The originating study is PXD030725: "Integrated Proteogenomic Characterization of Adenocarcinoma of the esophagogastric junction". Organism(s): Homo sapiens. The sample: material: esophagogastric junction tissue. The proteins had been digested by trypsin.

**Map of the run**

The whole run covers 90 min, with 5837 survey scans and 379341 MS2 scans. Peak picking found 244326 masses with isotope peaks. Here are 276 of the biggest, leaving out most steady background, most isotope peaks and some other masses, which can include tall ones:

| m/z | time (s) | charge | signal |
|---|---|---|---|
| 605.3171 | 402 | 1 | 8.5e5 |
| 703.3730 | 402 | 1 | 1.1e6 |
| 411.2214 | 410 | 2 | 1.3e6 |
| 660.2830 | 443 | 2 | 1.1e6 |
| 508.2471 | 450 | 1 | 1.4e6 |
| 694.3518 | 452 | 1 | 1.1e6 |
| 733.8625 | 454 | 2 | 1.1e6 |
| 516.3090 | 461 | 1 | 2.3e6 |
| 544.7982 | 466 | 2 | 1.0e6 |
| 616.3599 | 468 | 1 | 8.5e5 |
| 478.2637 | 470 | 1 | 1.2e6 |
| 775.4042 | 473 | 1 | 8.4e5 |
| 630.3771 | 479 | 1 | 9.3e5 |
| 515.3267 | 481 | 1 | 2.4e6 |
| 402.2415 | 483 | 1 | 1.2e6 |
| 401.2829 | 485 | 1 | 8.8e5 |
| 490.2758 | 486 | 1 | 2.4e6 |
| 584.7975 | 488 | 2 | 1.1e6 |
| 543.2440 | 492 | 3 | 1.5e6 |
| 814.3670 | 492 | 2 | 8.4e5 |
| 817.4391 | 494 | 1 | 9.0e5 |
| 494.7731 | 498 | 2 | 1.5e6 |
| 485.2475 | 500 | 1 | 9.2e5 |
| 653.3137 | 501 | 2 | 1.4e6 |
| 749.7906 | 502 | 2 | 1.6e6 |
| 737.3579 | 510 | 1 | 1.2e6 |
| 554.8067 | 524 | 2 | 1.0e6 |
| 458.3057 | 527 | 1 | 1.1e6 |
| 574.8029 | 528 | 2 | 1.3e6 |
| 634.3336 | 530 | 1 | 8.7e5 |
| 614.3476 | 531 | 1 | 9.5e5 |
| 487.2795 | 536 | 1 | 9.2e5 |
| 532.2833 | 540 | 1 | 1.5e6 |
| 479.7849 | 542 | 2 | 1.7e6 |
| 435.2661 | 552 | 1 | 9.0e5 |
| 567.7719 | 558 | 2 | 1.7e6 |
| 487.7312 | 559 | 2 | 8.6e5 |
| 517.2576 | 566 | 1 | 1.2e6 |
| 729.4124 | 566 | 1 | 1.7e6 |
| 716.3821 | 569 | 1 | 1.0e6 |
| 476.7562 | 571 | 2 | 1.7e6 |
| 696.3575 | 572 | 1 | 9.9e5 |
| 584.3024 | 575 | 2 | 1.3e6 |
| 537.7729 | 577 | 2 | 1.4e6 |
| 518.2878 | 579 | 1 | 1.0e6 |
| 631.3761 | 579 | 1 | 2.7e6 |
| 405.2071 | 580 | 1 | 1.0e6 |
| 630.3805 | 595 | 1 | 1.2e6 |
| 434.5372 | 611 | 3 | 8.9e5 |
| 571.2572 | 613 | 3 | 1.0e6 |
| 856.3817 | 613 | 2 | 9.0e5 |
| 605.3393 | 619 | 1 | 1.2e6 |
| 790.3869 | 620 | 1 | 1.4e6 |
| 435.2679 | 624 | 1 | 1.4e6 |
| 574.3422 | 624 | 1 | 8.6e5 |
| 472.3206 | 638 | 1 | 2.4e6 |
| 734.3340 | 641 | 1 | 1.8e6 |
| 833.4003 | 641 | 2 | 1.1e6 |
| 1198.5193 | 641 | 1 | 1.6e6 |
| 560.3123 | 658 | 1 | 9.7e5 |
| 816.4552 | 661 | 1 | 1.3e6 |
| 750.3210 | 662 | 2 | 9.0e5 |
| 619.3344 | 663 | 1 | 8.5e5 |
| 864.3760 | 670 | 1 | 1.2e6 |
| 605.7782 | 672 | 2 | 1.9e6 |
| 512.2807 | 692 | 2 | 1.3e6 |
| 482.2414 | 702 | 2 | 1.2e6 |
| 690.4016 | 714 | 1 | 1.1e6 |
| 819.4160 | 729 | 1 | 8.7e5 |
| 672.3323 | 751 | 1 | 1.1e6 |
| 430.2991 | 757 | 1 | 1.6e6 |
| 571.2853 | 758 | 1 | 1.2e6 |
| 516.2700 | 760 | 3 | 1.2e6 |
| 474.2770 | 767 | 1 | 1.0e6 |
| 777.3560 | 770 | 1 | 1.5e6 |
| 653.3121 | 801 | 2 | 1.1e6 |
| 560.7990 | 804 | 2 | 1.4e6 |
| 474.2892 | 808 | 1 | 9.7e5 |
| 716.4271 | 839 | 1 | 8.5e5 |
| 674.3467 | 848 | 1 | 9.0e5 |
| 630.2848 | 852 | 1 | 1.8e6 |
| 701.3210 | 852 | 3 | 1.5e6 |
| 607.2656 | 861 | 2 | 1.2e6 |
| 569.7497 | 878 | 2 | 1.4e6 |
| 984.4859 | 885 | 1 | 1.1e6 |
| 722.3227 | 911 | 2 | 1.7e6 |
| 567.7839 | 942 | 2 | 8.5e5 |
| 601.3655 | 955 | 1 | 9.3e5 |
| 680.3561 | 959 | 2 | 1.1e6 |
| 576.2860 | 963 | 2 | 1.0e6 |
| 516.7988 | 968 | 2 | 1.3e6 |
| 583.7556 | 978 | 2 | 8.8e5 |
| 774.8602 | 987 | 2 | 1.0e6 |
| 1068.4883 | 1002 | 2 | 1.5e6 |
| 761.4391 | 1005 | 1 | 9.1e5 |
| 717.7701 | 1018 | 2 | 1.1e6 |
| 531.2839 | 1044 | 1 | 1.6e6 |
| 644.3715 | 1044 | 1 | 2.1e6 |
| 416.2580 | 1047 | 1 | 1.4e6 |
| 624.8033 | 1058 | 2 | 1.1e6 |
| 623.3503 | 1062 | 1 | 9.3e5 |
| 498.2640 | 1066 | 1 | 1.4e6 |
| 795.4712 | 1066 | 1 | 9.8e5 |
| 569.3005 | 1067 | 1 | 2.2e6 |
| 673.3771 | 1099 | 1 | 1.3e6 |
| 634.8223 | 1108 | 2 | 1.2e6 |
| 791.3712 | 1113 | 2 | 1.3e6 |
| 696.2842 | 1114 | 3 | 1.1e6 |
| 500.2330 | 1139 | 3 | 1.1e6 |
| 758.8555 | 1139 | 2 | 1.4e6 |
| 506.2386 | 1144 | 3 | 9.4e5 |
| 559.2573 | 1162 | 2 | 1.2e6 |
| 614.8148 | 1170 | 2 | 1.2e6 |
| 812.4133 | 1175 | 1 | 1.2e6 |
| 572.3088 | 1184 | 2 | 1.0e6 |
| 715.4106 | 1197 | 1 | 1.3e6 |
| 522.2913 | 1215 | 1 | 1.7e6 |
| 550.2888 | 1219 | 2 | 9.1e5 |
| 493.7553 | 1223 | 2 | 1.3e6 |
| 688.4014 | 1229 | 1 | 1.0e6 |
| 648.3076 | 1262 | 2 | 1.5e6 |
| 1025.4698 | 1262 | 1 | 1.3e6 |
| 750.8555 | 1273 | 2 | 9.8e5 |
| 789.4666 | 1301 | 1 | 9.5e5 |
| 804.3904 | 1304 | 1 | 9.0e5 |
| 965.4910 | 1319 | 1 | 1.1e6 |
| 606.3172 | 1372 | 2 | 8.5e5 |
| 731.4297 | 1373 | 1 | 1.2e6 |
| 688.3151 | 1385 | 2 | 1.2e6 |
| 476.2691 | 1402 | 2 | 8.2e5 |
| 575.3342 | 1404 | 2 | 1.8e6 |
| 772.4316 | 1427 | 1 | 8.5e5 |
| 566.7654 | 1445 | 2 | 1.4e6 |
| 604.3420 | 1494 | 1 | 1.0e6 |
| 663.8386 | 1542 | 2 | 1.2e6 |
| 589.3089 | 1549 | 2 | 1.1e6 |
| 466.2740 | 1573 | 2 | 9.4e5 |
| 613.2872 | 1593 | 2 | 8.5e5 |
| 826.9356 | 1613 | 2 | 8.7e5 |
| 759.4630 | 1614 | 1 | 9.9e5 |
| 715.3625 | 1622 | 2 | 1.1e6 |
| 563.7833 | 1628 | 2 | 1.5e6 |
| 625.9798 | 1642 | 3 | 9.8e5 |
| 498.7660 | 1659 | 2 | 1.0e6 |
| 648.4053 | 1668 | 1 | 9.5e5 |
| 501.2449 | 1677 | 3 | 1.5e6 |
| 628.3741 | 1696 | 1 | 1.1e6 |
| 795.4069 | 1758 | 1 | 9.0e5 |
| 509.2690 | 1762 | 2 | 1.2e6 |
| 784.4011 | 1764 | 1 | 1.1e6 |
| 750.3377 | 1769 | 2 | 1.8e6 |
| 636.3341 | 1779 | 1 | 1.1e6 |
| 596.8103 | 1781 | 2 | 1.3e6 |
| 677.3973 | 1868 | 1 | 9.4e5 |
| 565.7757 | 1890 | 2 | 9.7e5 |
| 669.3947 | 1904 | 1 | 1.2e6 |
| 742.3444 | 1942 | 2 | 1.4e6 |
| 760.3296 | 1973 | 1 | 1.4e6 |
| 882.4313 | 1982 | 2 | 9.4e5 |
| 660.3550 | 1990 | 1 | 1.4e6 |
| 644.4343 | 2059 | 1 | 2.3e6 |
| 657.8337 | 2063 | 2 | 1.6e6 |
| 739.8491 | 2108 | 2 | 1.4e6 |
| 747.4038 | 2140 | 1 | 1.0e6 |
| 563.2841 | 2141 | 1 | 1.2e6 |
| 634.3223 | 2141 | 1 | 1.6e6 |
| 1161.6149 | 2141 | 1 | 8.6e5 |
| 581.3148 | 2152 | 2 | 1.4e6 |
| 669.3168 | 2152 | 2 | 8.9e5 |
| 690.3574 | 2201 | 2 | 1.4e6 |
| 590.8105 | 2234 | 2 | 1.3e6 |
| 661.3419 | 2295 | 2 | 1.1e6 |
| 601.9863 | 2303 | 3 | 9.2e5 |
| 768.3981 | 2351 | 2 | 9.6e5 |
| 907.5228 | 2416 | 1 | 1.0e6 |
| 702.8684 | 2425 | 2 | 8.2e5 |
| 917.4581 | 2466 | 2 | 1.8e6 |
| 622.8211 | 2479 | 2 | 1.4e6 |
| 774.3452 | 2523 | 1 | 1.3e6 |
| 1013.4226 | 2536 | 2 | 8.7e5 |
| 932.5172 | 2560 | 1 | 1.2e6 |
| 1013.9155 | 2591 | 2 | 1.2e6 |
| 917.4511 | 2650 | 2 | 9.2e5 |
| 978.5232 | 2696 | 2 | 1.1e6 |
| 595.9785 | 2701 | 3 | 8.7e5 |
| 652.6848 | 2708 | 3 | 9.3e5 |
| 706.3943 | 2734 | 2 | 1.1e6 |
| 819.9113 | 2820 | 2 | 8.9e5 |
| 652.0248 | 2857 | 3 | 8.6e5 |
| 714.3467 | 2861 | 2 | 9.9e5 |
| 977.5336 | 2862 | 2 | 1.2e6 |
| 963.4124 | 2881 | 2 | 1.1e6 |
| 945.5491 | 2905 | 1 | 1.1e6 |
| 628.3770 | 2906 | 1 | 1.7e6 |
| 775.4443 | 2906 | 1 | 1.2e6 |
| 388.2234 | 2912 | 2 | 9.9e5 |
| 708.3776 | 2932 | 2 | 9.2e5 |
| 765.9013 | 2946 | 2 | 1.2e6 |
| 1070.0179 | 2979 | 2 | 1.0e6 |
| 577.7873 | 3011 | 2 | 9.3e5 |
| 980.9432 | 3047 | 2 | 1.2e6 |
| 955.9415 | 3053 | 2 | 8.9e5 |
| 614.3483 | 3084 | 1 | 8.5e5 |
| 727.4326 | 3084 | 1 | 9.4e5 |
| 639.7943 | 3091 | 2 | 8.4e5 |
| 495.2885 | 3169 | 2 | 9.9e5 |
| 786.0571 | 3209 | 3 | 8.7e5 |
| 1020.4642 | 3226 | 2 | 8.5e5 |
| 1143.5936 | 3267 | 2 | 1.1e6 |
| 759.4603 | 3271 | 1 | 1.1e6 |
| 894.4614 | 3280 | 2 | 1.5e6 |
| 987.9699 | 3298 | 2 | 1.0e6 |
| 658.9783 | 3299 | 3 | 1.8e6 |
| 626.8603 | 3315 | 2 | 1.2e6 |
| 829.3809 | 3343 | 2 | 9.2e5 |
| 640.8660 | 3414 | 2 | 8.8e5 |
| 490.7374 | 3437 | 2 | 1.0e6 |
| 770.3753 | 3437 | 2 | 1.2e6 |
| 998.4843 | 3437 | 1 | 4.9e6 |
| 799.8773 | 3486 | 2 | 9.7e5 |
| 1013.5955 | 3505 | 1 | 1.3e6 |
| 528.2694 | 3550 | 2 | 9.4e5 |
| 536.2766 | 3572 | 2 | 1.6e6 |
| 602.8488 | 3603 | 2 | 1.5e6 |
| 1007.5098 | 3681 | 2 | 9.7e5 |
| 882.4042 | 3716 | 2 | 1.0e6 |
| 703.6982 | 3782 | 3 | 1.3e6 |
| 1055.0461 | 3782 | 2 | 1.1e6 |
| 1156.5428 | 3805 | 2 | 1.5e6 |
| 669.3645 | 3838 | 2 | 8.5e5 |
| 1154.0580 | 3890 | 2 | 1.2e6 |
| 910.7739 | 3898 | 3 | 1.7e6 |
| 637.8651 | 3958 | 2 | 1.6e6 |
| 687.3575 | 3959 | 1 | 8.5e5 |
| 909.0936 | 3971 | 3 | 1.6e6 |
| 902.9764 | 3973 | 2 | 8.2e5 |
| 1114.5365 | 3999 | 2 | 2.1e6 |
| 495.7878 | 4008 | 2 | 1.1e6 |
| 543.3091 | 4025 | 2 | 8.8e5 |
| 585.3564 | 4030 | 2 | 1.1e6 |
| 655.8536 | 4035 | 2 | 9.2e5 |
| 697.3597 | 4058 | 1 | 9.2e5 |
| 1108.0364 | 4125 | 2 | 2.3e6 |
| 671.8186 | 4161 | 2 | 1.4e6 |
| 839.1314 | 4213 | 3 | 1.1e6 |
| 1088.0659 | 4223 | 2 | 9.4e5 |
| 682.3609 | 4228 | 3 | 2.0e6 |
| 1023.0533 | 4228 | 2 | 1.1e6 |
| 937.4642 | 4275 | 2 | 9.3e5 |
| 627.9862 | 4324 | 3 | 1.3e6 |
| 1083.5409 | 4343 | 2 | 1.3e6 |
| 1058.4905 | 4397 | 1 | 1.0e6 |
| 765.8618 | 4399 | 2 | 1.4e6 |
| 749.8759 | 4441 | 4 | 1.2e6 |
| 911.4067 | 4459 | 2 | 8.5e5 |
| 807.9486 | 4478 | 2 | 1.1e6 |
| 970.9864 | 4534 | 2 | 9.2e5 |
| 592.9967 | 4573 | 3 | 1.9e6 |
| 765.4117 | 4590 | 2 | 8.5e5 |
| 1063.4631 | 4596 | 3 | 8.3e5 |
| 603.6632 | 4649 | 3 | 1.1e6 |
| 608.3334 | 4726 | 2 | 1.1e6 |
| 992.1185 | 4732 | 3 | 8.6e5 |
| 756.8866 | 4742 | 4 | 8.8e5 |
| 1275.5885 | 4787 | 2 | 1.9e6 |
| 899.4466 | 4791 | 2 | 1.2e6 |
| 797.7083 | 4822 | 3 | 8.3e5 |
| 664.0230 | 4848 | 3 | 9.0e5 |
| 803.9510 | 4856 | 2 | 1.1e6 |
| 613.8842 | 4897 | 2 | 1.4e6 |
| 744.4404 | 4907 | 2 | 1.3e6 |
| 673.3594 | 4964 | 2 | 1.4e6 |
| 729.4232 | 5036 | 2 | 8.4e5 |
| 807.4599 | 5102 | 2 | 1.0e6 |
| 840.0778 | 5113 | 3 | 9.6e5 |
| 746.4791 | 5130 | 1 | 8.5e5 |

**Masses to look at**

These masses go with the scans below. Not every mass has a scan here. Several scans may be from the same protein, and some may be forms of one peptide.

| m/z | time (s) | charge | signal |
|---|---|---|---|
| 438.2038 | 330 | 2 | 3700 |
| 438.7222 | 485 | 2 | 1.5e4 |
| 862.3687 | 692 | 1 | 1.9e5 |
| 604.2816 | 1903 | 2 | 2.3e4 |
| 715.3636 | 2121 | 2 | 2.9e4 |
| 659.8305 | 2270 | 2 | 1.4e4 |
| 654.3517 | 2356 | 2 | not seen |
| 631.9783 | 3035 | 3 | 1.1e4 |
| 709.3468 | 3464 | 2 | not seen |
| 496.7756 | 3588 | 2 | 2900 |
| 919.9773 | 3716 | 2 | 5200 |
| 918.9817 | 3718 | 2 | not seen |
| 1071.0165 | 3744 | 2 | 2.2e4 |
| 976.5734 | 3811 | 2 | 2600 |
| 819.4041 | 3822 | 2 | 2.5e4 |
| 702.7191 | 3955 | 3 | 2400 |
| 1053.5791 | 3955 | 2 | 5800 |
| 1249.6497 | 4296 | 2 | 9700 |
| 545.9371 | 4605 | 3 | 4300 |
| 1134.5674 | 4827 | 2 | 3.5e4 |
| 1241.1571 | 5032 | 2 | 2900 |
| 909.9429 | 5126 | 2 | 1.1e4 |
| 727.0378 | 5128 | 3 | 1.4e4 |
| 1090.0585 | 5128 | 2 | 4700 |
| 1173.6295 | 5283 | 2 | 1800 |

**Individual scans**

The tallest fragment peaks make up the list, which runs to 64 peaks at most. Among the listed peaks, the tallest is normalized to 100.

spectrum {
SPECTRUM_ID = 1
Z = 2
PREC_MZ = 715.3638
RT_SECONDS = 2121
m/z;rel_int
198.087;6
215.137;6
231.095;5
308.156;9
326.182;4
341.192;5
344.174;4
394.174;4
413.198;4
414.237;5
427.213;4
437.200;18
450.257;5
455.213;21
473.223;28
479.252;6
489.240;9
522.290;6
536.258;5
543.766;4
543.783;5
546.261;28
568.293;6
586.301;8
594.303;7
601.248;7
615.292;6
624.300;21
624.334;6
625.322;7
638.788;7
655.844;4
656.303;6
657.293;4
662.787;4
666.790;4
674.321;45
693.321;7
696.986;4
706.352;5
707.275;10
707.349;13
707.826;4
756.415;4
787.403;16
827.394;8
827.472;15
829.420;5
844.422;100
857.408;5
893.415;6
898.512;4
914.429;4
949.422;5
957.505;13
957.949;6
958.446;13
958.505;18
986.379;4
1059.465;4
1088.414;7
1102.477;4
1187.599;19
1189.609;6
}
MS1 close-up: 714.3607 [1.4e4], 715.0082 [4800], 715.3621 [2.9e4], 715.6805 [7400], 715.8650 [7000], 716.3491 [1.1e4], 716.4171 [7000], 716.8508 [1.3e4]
Candidate: EITEIGLQGAQDR 99%
From: Polyunsaturated fatty acid lipoxygenase ALOX15 (ALOX15, P16050)
Assignments:
215.137,a2
231.095,int TE
455.213,b4-H2O
473.223,b4
479.252,y9(2+)
489.240,y4
543.783,y10(2+)
546.261,y5
568.293,b5-H2O
586.301,b5
594.303,y11(2+)
625.322,b6-H2O
656.303,y6-H2O
657.293,y6-NH3
674.321,y6
706.352,precursor-H2O(2+)
756.415,b7
787.403,y7
827.394,y8-NH3
844.422,y8
957.505,y9
1187.599,y11

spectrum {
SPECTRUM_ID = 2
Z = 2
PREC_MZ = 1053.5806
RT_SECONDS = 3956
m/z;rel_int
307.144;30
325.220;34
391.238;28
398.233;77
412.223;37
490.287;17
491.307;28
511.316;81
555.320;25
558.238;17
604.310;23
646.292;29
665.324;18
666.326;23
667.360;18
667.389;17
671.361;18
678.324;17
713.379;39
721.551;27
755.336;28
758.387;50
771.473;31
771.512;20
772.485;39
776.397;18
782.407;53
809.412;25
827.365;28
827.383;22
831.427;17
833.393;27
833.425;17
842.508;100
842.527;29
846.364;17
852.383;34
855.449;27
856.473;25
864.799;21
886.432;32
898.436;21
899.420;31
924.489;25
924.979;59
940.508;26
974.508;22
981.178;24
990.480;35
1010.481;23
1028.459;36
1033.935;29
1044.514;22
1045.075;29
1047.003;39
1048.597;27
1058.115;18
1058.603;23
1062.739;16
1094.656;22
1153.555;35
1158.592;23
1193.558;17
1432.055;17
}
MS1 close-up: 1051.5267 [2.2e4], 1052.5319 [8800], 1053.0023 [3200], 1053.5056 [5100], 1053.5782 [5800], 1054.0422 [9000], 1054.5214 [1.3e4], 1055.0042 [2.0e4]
Candidate: ANVILC[+57.0215]SQQHLAAPLVMLK 90%
From: Polyunsaturated fatty acid lipoxygenase ALOX15 (ALOX15, P16050)
Assignments:
391.238,y3
398.233,b4
511.316,b5
671.361,b6
758.387,b7
771.473,y7
842.508,y8
886.432,b8
1045.075,precursor-NH3(2+)

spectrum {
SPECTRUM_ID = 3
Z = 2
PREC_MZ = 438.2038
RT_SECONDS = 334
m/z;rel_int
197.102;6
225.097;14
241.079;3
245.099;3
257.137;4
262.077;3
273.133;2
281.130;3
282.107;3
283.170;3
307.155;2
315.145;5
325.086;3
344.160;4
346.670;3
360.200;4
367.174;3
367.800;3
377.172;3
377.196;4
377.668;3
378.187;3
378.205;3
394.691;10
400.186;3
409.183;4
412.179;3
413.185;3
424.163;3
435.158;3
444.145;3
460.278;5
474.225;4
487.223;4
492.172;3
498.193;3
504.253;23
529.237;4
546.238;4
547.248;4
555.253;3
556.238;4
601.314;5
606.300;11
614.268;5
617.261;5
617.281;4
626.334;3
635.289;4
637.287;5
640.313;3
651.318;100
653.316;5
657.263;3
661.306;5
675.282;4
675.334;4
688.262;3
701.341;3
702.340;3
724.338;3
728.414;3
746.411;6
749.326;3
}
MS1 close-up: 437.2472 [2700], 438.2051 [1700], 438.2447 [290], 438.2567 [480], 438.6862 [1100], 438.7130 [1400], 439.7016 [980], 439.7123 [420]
Candidate: SHFQNSR 90%
From: Pre-B-cell leukemia transcription factor-interacting protein 1 (PBXIP1, Q96AQ6)
Assignments:
197.102,a2
225.097,b2
394.691,y6(2+)
487.223,y4-NH3
504.253,y4
614.268,b5
651.318,y5

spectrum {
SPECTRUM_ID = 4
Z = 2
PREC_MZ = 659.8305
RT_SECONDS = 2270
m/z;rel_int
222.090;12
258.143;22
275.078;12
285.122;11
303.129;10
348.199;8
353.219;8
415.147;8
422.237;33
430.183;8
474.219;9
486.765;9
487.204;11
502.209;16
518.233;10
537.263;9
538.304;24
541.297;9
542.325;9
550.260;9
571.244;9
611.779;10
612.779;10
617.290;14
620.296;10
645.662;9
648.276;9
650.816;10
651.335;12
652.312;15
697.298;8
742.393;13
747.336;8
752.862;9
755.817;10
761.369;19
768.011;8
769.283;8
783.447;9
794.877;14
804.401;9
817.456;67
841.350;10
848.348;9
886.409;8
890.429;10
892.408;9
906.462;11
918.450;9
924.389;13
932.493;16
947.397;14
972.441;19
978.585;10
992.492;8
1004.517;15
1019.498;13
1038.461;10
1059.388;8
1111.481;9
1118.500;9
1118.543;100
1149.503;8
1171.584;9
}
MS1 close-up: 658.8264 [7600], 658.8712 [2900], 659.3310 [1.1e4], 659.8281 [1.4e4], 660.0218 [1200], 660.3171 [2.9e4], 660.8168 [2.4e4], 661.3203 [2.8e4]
Candidate: TVGEDPQGLFQK 90%
From: Polyunsaturated fatty acid lipoxygenase ALOX15 (ALOX15, P16050)
Assignments:
258.143,b3
422.237,y3
474.219,a5
502.209,b5
817.456,y7
932.493,y8
1118.543,y10

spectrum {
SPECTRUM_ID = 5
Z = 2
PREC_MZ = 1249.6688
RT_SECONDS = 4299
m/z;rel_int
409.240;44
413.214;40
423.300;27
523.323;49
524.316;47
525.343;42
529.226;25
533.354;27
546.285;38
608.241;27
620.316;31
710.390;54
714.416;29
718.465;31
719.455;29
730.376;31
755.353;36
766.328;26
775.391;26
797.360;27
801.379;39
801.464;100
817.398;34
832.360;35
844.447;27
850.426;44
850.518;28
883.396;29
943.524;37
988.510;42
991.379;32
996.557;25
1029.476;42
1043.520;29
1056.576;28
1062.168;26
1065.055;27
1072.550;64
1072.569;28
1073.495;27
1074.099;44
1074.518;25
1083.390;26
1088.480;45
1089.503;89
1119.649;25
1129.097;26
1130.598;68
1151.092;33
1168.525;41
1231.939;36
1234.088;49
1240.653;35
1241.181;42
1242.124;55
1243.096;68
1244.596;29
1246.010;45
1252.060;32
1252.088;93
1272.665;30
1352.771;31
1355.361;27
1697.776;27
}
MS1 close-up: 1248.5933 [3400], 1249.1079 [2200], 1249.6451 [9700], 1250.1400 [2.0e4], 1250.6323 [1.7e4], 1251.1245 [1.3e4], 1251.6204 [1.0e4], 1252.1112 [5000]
Candidate: QLIPALVNYSQGGEVQQVSQAIR 60%; or FFFDILSVVDLNPRGVDLYLR 10%; or other 30%
Another sequence also explains some of the peaks.
From: Vacuolar protein sorting-associated protein 18 homolog (VPS18, Q9P253), if the peptide is right
Assignments for the first candidate:
523.323,b5
801.464,y7
988.510,y18(2+)
1072.550,y20(2+)
1129.097,y21(2+)
1240.653,precursor-H2O(2+)

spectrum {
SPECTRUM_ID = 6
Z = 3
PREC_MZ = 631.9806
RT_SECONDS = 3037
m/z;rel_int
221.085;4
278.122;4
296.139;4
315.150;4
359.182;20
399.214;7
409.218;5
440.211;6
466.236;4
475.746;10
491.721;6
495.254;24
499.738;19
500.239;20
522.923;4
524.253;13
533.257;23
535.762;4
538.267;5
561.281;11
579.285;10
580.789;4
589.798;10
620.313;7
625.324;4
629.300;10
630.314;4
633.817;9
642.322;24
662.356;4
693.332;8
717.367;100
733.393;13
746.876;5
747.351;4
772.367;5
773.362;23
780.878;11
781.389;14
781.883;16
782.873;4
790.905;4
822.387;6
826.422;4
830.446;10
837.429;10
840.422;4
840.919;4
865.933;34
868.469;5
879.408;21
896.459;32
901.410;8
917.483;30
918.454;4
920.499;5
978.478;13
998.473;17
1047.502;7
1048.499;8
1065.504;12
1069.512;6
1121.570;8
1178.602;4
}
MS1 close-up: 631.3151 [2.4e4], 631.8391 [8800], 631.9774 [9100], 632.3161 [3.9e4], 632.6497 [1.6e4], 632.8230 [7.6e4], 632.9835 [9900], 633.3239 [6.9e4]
Candidate: YGLSAHPVAPQMFGYAGK 99%
From: Sterol carrier protein 2 (SCP2, P22307)
Assignments:
315.150,b6(2+)
409.218,int LSAH
495.254,y5
499.738,y9(2+)
500.239,y9(2+)+i
629.300,b6
642.322,y6
693.332,y13-NH3(2+)
772.367,y15-NH3(2+)
773.362,y7
780.878,y15(2+)
837.429,y16(2+)
865.933,y17(2+)
868.469,a9
896.459,b9
998.473,y9
1069.512,y10
1121.570,b11

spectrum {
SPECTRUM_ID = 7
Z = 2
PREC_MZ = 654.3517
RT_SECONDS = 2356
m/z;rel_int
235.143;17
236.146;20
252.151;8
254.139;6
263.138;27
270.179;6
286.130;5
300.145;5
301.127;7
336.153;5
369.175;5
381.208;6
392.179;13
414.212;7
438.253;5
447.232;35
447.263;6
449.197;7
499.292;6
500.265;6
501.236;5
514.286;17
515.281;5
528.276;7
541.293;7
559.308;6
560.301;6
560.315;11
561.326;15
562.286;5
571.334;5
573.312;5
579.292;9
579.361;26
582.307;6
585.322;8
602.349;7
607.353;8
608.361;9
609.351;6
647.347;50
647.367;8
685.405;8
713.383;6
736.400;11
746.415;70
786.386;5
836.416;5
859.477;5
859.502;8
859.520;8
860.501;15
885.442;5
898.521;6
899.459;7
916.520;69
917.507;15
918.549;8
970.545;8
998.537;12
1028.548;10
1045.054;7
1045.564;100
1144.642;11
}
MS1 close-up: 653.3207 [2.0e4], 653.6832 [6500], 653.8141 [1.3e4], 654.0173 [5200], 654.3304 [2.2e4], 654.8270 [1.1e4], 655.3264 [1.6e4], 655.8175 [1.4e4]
Candidate: YVEGIVSLHYK 99%
From: Polyunsaturated fatty acid lipoxygenase ALOX15 (ALOX15, P16050)
Assignments:
235.143,a2
263.138,b2
270.179,int GIV
301.127,int HY
392.179,b3
414.212,int LHY
447.232,y3
449.197,b4
514.286,y9-H2O(2+)
560.315,y4
562.286,b5
647.347,y5
746.415,y6
859.502,y7
898.521,y8-H2O
916.520,y8
998.537,b9
1028.548,y9-NH3
1045.564,y9
1144.642,y10

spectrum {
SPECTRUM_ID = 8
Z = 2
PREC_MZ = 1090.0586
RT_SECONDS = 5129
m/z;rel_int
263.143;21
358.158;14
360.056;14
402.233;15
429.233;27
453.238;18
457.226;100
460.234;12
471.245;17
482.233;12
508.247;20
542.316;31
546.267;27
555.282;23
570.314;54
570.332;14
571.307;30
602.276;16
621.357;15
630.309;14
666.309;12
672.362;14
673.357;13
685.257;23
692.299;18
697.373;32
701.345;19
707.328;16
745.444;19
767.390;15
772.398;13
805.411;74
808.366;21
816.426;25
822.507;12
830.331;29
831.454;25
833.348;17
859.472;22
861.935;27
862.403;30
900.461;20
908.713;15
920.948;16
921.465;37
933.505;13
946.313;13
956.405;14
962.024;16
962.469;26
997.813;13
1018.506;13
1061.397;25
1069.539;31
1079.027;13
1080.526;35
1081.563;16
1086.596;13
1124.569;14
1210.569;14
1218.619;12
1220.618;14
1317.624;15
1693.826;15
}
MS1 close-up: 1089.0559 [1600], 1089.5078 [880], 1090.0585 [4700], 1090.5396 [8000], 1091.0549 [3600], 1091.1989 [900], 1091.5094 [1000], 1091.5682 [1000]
Candidate: IEDVLPFFPDFVTIDHFK 90%
From: Vacuolar protein sorting-associated protein 18 homolog (VPS18, Q9P253)
Assignments:
358.158,b3
429.233,a4
457.226,b4
542.316,a5
546.267,y4
570.314,b5
673.357,int PDFVTI
805.411,y13(2+)
859.472,y7
861.935,y14(2+)
1081.563,precursor-NH3(2+)
1218.619,y10

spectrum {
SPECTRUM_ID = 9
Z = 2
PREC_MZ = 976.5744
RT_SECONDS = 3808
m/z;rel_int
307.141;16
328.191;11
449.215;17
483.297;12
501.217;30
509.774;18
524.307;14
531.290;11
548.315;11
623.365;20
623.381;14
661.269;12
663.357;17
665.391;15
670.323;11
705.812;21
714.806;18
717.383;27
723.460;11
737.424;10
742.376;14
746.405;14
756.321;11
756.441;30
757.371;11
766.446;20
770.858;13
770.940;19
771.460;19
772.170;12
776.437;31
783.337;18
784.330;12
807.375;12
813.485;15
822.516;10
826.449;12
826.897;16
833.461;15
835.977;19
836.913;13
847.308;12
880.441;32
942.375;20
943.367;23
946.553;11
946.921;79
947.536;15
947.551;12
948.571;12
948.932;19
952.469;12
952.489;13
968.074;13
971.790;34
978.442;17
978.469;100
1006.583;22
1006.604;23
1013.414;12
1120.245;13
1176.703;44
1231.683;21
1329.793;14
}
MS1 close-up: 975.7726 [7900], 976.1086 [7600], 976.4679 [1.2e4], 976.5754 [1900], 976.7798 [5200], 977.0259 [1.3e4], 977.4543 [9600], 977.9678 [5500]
Candidate: VALQHNLGIGGAVVVTLYK 90%
From: Sterol carrier protein 2 (SCP2, P22307)
Assignments:
524.307,y4
623.381,y5
663.357,b6
665.391,b14(2+)
756.441,b16-H2O(2+)
770.940,y15(2+)
776.437,b7
813.485,b17-NH3(2+)
826.449,y16-NH3(2+)
833.461,b8
946.553,b9
947.551,b9+i
968.074,precursor-NH3(2+)
1006.583,y10
1176.703,y12

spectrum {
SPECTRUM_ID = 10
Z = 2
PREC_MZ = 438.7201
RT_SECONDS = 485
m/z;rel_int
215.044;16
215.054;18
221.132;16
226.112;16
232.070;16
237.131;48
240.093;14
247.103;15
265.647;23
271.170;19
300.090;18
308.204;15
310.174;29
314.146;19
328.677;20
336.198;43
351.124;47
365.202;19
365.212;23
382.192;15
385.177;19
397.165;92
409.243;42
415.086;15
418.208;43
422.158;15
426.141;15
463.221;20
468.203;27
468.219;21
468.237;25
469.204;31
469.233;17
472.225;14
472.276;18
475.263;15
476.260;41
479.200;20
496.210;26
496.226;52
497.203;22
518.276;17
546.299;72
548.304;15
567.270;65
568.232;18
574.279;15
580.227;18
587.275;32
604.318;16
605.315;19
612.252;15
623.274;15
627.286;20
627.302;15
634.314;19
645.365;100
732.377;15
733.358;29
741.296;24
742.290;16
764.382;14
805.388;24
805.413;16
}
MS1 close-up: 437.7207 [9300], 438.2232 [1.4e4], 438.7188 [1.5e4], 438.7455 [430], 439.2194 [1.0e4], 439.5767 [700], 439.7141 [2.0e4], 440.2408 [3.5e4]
Candidate: AC[+57.0215]VHVYK 98%
From: Vacuolar protein sorting-associated protein 18 homolog (VPS18, Q9P253)
Assignments:
310.174,y2
397.165,int C[+57.0215]VH
409.243,y3
468.203,b4
546.299,y4
567.270,b5
645.365,y5
805.413,y6

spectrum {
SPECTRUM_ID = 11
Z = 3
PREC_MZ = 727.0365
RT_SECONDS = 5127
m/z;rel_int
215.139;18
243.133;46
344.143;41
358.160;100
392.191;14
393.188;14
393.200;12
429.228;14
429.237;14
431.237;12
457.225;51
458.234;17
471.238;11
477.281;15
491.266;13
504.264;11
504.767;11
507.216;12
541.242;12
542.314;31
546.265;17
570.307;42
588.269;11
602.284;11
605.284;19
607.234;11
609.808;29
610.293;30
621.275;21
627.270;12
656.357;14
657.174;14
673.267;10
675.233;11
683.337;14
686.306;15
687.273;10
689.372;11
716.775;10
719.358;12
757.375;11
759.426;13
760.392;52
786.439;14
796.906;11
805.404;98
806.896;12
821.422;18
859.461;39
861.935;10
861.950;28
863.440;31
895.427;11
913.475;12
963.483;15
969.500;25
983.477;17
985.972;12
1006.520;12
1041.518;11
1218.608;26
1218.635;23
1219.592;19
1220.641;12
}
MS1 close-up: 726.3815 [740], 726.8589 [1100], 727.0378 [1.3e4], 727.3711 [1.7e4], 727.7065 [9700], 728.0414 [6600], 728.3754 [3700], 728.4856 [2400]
The same neutral mass as scan 8, in a different charge state and at about the same time. The peaks in common include scan 8's b3, b4, b5, y4, y7, y10, y13(2+) and y14(2+).
Candidate: IEDVLPFFPDFVTIDHFK 99%
From: Vacuolar protein sorting-associated protein 18 homolog (VPS18, Q9P253)
Assignments:
215.139,a2
243.133,b2
344.143,int EDV
358.160,b3
431.237,y3
457.225,b4
542.314,a5
546.265,y4
570.307,b5
609.808,y10(2+)
683.337,y11(2+)
760.392,y6
805.404,y13(2+)
859.461,y7
861.950,y14(2+)
1006.520,y8
1218.608,y10

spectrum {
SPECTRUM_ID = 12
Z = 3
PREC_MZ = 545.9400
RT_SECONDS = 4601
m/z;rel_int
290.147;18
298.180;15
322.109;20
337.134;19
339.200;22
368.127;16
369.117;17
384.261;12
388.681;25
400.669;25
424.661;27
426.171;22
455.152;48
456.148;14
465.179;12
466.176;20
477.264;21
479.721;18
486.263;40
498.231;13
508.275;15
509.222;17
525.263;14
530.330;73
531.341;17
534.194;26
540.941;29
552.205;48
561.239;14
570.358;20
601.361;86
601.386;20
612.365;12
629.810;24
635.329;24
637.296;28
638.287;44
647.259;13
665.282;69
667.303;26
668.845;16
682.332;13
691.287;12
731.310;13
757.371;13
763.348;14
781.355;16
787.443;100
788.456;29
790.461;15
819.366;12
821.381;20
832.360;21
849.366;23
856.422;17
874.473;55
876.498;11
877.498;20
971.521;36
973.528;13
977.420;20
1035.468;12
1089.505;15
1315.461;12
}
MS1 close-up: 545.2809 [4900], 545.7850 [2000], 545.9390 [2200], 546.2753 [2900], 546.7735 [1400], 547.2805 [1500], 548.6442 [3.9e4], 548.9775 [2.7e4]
Candidate: DSHDPLPSWAELLR 99%
From: Pre-B-cell leukemia transcription factor-interacting protein 1 (PBXIP1, Q96AQ6)
Assignments:
322.109,b3-H2O
384.261,y3-NH3
455.152,b4
477.264,y8-H2O(2+)
486.263,y8(2+)
509.222,b9-H2O(2+)
530.330,y4
534.194,b5-H2O
552.205,b5
601.361,y5
665.282,b6
787.443,y6
849.366,b8
874.473,y7
971.521,y8
1035.468,b9

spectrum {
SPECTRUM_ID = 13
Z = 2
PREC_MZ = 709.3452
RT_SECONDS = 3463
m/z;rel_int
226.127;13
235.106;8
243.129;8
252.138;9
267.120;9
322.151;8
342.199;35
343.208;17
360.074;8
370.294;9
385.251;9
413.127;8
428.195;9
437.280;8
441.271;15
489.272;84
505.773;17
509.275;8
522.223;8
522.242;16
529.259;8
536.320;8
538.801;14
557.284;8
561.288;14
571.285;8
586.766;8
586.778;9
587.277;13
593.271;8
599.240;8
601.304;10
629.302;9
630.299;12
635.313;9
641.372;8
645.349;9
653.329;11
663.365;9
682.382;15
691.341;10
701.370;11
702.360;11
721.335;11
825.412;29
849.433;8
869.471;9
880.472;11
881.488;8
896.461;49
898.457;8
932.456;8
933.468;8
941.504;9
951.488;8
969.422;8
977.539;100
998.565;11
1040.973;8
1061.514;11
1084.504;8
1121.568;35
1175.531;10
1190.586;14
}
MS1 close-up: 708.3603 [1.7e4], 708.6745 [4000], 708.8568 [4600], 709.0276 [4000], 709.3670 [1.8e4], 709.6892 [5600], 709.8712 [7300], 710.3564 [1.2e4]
Compared with scan 6, this peptide measures about 476.24 Da lighter. Shared peaks include scan 6's b6, b9 and b11. Moved by the same mass: scan 6's y10 to 593.271 (y5 here).
Candidate: YGLSAHPVAPQMF 70%; or other 30%
From: Sterol carrier protein 2 (SCP2, P22307), if the peptide is right
Assignments:
522.242,y4
561.288,b11(2+)
593.271,y5
601.304,a6
629.302,b6
825.412,b8
896.461,b9
1084.504,y10
1121.568,b11

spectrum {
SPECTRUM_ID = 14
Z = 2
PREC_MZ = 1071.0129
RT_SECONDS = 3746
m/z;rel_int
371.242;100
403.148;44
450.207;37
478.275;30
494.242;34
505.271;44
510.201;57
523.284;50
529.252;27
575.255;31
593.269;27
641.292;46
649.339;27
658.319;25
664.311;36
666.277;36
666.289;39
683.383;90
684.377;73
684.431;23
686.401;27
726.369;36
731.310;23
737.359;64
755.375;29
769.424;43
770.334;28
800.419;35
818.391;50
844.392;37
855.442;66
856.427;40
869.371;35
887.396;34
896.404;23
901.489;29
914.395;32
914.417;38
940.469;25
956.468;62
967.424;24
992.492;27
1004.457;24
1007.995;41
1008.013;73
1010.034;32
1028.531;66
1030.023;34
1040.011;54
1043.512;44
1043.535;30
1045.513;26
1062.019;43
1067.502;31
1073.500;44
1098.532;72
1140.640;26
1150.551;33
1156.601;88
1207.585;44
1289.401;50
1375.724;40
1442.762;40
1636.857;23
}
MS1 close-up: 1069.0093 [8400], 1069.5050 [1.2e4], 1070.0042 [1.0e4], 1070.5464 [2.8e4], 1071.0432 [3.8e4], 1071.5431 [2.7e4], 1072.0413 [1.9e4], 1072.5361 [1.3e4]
Candidate: SAYALC[+57.0215]TFALSTGDPSQPVR 90%
From: Inosine triphosphate pyrophosphatase (ITPA, Q9BY32)
Assignments:
371.242,y3
666.289,b6
683.383,y6
818.391,y15(2+)
855.442,y8
896.404,b8-H2O
914.417,b8
956.468,y9
967.424,b9-H2O
1043.512,y10
1062.019,precursor-H2O(2+)
1098.532,b10
1156.601,y11

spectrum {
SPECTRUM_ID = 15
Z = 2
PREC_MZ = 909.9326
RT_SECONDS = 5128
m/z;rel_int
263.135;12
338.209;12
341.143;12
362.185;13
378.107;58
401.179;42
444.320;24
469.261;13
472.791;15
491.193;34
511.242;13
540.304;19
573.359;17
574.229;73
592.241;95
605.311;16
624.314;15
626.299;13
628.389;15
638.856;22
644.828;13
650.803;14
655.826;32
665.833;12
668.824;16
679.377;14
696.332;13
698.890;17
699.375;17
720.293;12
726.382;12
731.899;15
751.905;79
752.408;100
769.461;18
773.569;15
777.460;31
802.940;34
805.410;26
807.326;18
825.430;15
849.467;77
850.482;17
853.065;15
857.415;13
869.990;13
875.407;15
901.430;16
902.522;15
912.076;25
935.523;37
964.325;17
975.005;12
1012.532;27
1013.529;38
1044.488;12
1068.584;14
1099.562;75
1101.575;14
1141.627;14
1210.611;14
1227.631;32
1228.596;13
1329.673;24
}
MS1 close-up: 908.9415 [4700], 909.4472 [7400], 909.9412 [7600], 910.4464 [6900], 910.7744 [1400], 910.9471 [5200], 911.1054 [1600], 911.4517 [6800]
Candidate: C[+39.9949]YALTQSYFEEIALK 70%; or other 30%
From: Vacuolar protein sorting-associated protein 18 homolog (VPS18, Q9P253), if the peptide is right
Assignments:
378.107,b3
444.320,y4
491.193,b4
573.359,y5
574.229,b5-H2O
592.241,b5
605.311,y10-H2O(2+)
655.826,y11-H2O(2+)
720.293,b6
807.326,b7
849.467,y7
1012.532,y8
1099.562,y9
1227.631,y10

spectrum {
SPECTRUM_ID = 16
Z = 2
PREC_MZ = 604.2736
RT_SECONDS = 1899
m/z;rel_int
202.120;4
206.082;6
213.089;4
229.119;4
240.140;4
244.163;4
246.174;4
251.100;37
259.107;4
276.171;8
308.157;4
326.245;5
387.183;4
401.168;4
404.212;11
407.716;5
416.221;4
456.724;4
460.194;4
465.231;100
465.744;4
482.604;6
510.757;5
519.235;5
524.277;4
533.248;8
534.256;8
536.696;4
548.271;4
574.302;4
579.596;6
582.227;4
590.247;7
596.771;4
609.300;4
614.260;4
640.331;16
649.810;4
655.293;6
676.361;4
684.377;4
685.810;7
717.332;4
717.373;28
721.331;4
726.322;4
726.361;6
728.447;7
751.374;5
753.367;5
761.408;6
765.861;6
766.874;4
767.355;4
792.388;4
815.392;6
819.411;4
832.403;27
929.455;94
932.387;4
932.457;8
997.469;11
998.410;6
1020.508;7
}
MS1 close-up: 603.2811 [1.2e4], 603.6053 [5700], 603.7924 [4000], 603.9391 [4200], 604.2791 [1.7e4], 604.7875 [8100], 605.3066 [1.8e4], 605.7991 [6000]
Candidate: DYPDLAEEAGK 99%
From: Sterol carrier protein 2 (SCP2, P22307)
Assignments:
229.119,int DL
251.100,a2
387.183,y4-NH3
401.168,int AEEA
404.212,y4
465.231,y9(2+)
655.293,int PDLAEE
717.373,y7
832.403,y8
929.455,y9

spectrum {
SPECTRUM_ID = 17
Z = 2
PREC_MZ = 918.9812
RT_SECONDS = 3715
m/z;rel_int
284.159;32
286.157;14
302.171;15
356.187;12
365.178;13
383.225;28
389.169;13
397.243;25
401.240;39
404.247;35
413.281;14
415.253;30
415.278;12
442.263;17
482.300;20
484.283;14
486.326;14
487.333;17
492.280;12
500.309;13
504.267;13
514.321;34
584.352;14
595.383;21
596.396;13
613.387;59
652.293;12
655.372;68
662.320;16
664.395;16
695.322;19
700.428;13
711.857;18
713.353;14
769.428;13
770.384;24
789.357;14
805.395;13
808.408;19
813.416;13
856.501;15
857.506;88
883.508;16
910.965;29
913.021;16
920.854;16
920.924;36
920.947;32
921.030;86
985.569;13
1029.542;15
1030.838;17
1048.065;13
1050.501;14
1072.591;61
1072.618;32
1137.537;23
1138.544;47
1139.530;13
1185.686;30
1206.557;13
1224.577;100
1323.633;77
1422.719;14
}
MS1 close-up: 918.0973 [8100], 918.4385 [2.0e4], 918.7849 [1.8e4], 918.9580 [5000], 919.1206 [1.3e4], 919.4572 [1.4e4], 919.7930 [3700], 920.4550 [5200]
Candidate: ITSLVVSSNQLC[+57.0215]MSLGK 99%
From: Vacuolar protein sorting-associated protein 18 homolog (VPS18, Q9P253)
Assignments:
284.159,b3-H2O
302.171,b3
397.243,b4-H2O
401.240,int TSLV
404.247,y4
415.253,b4
486.326,a5
514.321,b5
595.383,b6-H2O
613.387,b6
662.320,y12(2+)
695.322,y6
700.428,b7
711.857,y13(2+)
808.408,y7
1029.542,b10
1050.501,y9
1137.537,y10
1206.557,y11-H2O
1224.577,y11
1323.633,y12
1422.719,y13

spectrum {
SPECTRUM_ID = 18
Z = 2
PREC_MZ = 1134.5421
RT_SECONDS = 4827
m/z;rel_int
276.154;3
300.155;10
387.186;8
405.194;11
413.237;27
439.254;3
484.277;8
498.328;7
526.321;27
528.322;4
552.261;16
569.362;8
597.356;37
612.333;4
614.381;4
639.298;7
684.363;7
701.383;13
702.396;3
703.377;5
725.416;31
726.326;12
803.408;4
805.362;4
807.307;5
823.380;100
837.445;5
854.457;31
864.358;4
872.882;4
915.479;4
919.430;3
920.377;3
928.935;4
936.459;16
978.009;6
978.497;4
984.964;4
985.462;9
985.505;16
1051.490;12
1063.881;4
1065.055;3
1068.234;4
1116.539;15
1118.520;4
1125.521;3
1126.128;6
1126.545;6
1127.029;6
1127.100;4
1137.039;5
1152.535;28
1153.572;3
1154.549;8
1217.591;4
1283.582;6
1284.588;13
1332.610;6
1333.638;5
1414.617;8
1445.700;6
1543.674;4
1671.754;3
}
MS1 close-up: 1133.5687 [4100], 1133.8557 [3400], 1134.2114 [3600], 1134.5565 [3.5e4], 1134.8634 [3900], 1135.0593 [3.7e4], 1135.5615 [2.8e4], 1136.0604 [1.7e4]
Candidate: AVEILAQEMMTDLPSSFEEK 99%
From: Sterol carrier protein 2 (SCP2, P22307)
Assignments:
276.154,y2
300.155,b3
387.186,y3-H2O
405.194,y3
413.237,b4
498.328,a5
526.321,b5
552.261,y4
569.362,a6
597.356,b6
639.298,y5
725.416,b7
726.326,y6
805.362,y7-H2O
823.380,y7
837.445,b8-NH3
854.457,b8
919.430,y8-NH3
936.459,y8
984.964,y17(2+)
985.462,y17(2+)+i
985.505,b9
1051.490,y9
1116.539,b10
1125.521,precursor-H2O(2+)
1152.535,y10
1217.591,b11
1283.582,y11
1332.610,b12
1414.617,y12
1445.700,b13
1543.674,y13

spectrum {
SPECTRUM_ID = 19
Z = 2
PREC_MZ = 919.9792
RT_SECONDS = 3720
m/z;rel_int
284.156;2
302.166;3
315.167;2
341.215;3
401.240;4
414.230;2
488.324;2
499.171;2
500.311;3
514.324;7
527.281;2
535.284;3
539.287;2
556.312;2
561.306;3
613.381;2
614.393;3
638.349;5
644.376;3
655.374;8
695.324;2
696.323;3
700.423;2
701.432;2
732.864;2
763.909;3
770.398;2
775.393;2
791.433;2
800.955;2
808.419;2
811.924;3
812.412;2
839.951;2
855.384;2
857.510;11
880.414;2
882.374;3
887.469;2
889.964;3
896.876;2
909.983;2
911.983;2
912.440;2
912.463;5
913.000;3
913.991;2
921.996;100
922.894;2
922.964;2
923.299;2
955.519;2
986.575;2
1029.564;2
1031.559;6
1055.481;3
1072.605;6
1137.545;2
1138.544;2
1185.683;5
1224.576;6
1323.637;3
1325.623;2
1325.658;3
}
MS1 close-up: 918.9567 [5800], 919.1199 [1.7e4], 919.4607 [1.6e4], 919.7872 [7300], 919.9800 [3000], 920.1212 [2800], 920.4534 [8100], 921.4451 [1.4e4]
Candidate: ITSLVVSSNQLC[+57.0215]MSLGK as its M+2 isotope 90%
From: Vacuolar protein sorting-associated protein 18 homolog (VPS18, Q9P253)
Assignments:
284.156,b3-H2O
302.166,b3
514.324,b5
535.284,y5
613.381,b6
695.324,y6
696.323,y6+i
700.423,b7
701.432,b7+i
808.419,y7
811.924,y15(2+)
909.983,precursor-H2O(2+)
1029.564,b10
1137.545,y10
1138.544,y10+i
1224.576,y11
1323.637,y12

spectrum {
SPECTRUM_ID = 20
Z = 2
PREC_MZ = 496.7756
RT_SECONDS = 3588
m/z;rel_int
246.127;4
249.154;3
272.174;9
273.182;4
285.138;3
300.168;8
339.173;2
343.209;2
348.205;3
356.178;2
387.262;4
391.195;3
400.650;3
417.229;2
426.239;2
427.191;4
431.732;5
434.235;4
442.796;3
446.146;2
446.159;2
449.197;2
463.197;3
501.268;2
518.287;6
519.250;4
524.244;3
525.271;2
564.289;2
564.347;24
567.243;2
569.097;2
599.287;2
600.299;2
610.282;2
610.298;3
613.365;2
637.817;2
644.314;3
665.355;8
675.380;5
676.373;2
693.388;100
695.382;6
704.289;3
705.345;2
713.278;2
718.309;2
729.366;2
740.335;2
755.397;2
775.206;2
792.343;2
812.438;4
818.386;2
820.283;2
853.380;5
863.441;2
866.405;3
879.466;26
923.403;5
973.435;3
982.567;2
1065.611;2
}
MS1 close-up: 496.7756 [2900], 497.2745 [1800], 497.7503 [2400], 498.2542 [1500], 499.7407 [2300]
Candidate: LWEIIYR 90%
From: Polyunsaturated fatty acid lipoxygenase ALOX15 (ALOX15, P16050)
Assignments:
272.174,a2
300.168,b2
431.732,y6-NH3(2+)
434.235,y3-NH3
564.347,y4
675.380,y5-H2O
676.373,y5-NH3
693.388,y5
879.466,y6

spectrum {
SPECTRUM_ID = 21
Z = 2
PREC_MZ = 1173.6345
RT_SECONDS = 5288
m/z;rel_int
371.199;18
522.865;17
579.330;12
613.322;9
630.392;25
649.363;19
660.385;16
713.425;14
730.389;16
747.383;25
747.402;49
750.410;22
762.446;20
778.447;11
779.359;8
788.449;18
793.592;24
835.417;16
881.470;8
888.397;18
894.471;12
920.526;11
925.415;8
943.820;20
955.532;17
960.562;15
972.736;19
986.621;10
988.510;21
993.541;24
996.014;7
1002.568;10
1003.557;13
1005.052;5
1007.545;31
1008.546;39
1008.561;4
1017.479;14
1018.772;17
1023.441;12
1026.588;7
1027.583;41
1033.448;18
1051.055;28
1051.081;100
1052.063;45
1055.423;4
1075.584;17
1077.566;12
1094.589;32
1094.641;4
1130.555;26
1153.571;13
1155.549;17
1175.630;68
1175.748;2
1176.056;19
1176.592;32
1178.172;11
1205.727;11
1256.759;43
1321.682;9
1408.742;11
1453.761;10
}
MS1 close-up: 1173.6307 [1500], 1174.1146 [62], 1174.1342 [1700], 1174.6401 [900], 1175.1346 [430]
Candidate: TGSPPPPLFLPTDPPMAWLLAK 90%
From: Polyunsaturated fatty acid lipoxygenase ALOX15 (ALOX15, P16050)
Assignments:
613.322,y11-NH3(2+)
630.392,y5
747.402,b8
894.471,b9
993.541,y18-H2O(2+)
1002.568,y18(2+)
1007.545,b10
1008.546,b10+i
1026.588,y9
1051.081,y19(2+)
1094.589,y20(2+)
1321.682,y12-H2O

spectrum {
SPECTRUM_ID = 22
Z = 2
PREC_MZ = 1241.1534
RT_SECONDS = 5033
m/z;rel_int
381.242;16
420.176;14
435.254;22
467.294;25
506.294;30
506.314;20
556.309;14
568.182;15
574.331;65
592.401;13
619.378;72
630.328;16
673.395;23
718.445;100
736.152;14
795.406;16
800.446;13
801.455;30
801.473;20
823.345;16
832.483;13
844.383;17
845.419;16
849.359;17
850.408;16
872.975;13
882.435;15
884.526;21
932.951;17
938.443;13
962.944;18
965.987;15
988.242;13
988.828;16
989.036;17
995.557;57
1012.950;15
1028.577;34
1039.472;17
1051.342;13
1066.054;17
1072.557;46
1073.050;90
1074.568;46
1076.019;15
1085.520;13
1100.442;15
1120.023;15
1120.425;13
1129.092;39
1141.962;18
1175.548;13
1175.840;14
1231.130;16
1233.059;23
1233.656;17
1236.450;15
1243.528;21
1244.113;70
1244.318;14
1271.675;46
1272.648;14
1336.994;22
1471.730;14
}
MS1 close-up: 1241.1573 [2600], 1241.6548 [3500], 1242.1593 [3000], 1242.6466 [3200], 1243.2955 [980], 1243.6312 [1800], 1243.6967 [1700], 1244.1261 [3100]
Candidate: [-17.0265]-QLIPALVNYSQGGEVQQVSQAIR 99%
From: Vacuolar protein sorting-associated protein 18 homolog (VPS18, Q9P253)
Assignments:
435.254,b4
506.294,b5
556.309,y5-H2O
574.331,y5
619.378,b6
673.395,y6
718.445,b7
801.455,y7
832.483,b8
882.435,y16(2+)
995.557,b9
1028.577,y9
1072.557,y20(2+)
1073.050,y20(2+)+i
1129.092,y21(2+)
1271.675,y12

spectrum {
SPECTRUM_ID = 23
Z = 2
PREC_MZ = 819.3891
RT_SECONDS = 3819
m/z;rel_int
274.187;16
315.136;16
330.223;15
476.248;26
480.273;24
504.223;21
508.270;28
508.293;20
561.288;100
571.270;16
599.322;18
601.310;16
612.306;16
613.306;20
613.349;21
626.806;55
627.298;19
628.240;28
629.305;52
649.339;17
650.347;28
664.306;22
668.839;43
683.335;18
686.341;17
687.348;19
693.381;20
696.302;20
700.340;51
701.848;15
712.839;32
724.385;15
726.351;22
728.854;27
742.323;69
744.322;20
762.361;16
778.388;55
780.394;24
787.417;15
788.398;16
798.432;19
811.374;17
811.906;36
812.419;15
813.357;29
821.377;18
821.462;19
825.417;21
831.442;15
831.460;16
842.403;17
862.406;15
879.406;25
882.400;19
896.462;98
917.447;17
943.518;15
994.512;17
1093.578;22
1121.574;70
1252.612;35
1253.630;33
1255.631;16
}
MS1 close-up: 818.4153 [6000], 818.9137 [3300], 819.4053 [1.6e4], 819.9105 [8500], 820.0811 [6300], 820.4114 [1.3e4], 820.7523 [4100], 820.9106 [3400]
Relative to scan 6, this peptide measures about 256.16 Da lighter. The peaks in common include that scan's b6, b9 and b11. Shifted by that mass: scan 6's y9 to 742.323 (y6 here), y10 to 813.357 (y7 here).
Candidate: YGLSAHPVAPQMFGY 99%
From: Sterol carrier protein 2 (SCP2, P22307)
Assignments:
504.223,int PQMF
561.288,b11(2+)
601.310,a6
626.806,b12(2+)
628.240,y5-NH3
629.305,b6
700.340,b13(2+)
726.351,b7
728.854,b14(2+)
742.323,y6
813.357,y7
825.417,b8
896.462,b9
1093.578,a11
1121.574,b11
1252.612,b12

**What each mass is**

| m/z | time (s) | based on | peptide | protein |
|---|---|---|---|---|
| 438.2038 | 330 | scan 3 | SHFQNSR | PBXIP1 |
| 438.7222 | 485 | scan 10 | AC[+57.0215]VHVYK | VPS18 |
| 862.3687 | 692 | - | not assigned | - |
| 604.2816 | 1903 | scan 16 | DYPDLAEEAGK | SCP2 |
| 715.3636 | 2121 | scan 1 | EITEIGLQGAQDR | ALOX15 |
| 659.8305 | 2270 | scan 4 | TVGEDPQGLFQK | ALOX15 |
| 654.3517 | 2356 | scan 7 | YVEGIVSLHYK | ALOX15 |
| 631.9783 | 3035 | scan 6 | YGLSAHPVAPQMFGYAGK | SCP2 |
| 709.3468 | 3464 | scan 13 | YGLSAHPVAPQMF (uncertain) | SCP2, if the peptide is right |
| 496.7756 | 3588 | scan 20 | LWEIIYR | ALOX15 |
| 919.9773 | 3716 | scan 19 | ITSLVVSSNQLC[+57.0215]MSLGK as its M+2 isotope | VPS18 |
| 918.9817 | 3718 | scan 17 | ITSLVVSSNQLC[+57.0215]MSLGK | VPS18 |
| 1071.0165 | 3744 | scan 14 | SAYALC[+57.0215]TFALSTGDPSQPVR | ITPA |
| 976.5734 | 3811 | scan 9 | VALQHNLGIGGAVVVTLYK | SCP2 |
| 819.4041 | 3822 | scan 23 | YGLSAHPVAPQMFGY | SCP2 |
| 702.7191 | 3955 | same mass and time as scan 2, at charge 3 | ANVILC[+57.0215]SQQHLAAPLVMLK | ALOX15 |
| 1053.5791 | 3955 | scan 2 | ANVILC[+57.0215]SQQHLAAPLVMLK | ALOX15 |
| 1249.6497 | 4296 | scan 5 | QLIPALVNYSQGGEVQQVSQAIR (uncertain) | VPS18, if the peptide is right |
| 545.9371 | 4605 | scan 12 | DSHDPLPSWAELLR | PBXIP1 |
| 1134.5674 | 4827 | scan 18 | AVEILAQEMMTDLPSSFEEK | SCP2 |
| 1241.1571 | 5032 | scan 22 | [-17.0265]-QLIPALVNYSQGGEVQQVSQAIR | VPS18 |
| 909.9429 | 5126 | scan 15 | C[+39.9949]YALTQSYFEEIALK (uncertain) | VPS18, if the peptide is right |
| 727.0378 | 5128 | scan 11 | IEDVLPFFPDFVTIDHFK | VPS18 |
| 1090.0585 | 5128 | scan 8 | IEDVLPFFPDFVTIDHFK | VPS18 |
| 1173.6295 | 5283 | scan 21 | TGSPPPPLFLPTDPPMAWLLAK | ALOX15 |

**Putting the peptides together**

- Scans 1, 2, 4, 7, 20 and 21: 6 peptides of Polyunsaturated fatty acid lipoxygenase ALOX15 (ALOX15, P16050). These scans cover residues 115-126, 286-304, 323-344, 467-484 and 501-513 of its 662 residues.
- Scans 3 and 12: 2 peptides of Pre-B-cell leukemia transcription factor-interacting protein 1 (PBXIP1, Q96AQ6). These scans cover residues 464-470 and 566-579 of its 731 residues.
- Scans 6, 9, 16, 18 and 23: 5 peptides of Sterol carrier protein 2 (SCP2, P22307). These scans cover residues 34-44, 151-168, 251-270 and 386-404 of its 547 residues. Scan 13 may belong here too.
- Scans 8, 10, 11, 17, 19 and 22: 4 peptides of Vacuolar protein sorting-associated protein 18 homolog (VPS18, Q9P253). These scans cover residues 57-73, 625-647, 712-718 and 785-802 of its 973 residues. Scans 5 and 15 may belong here too.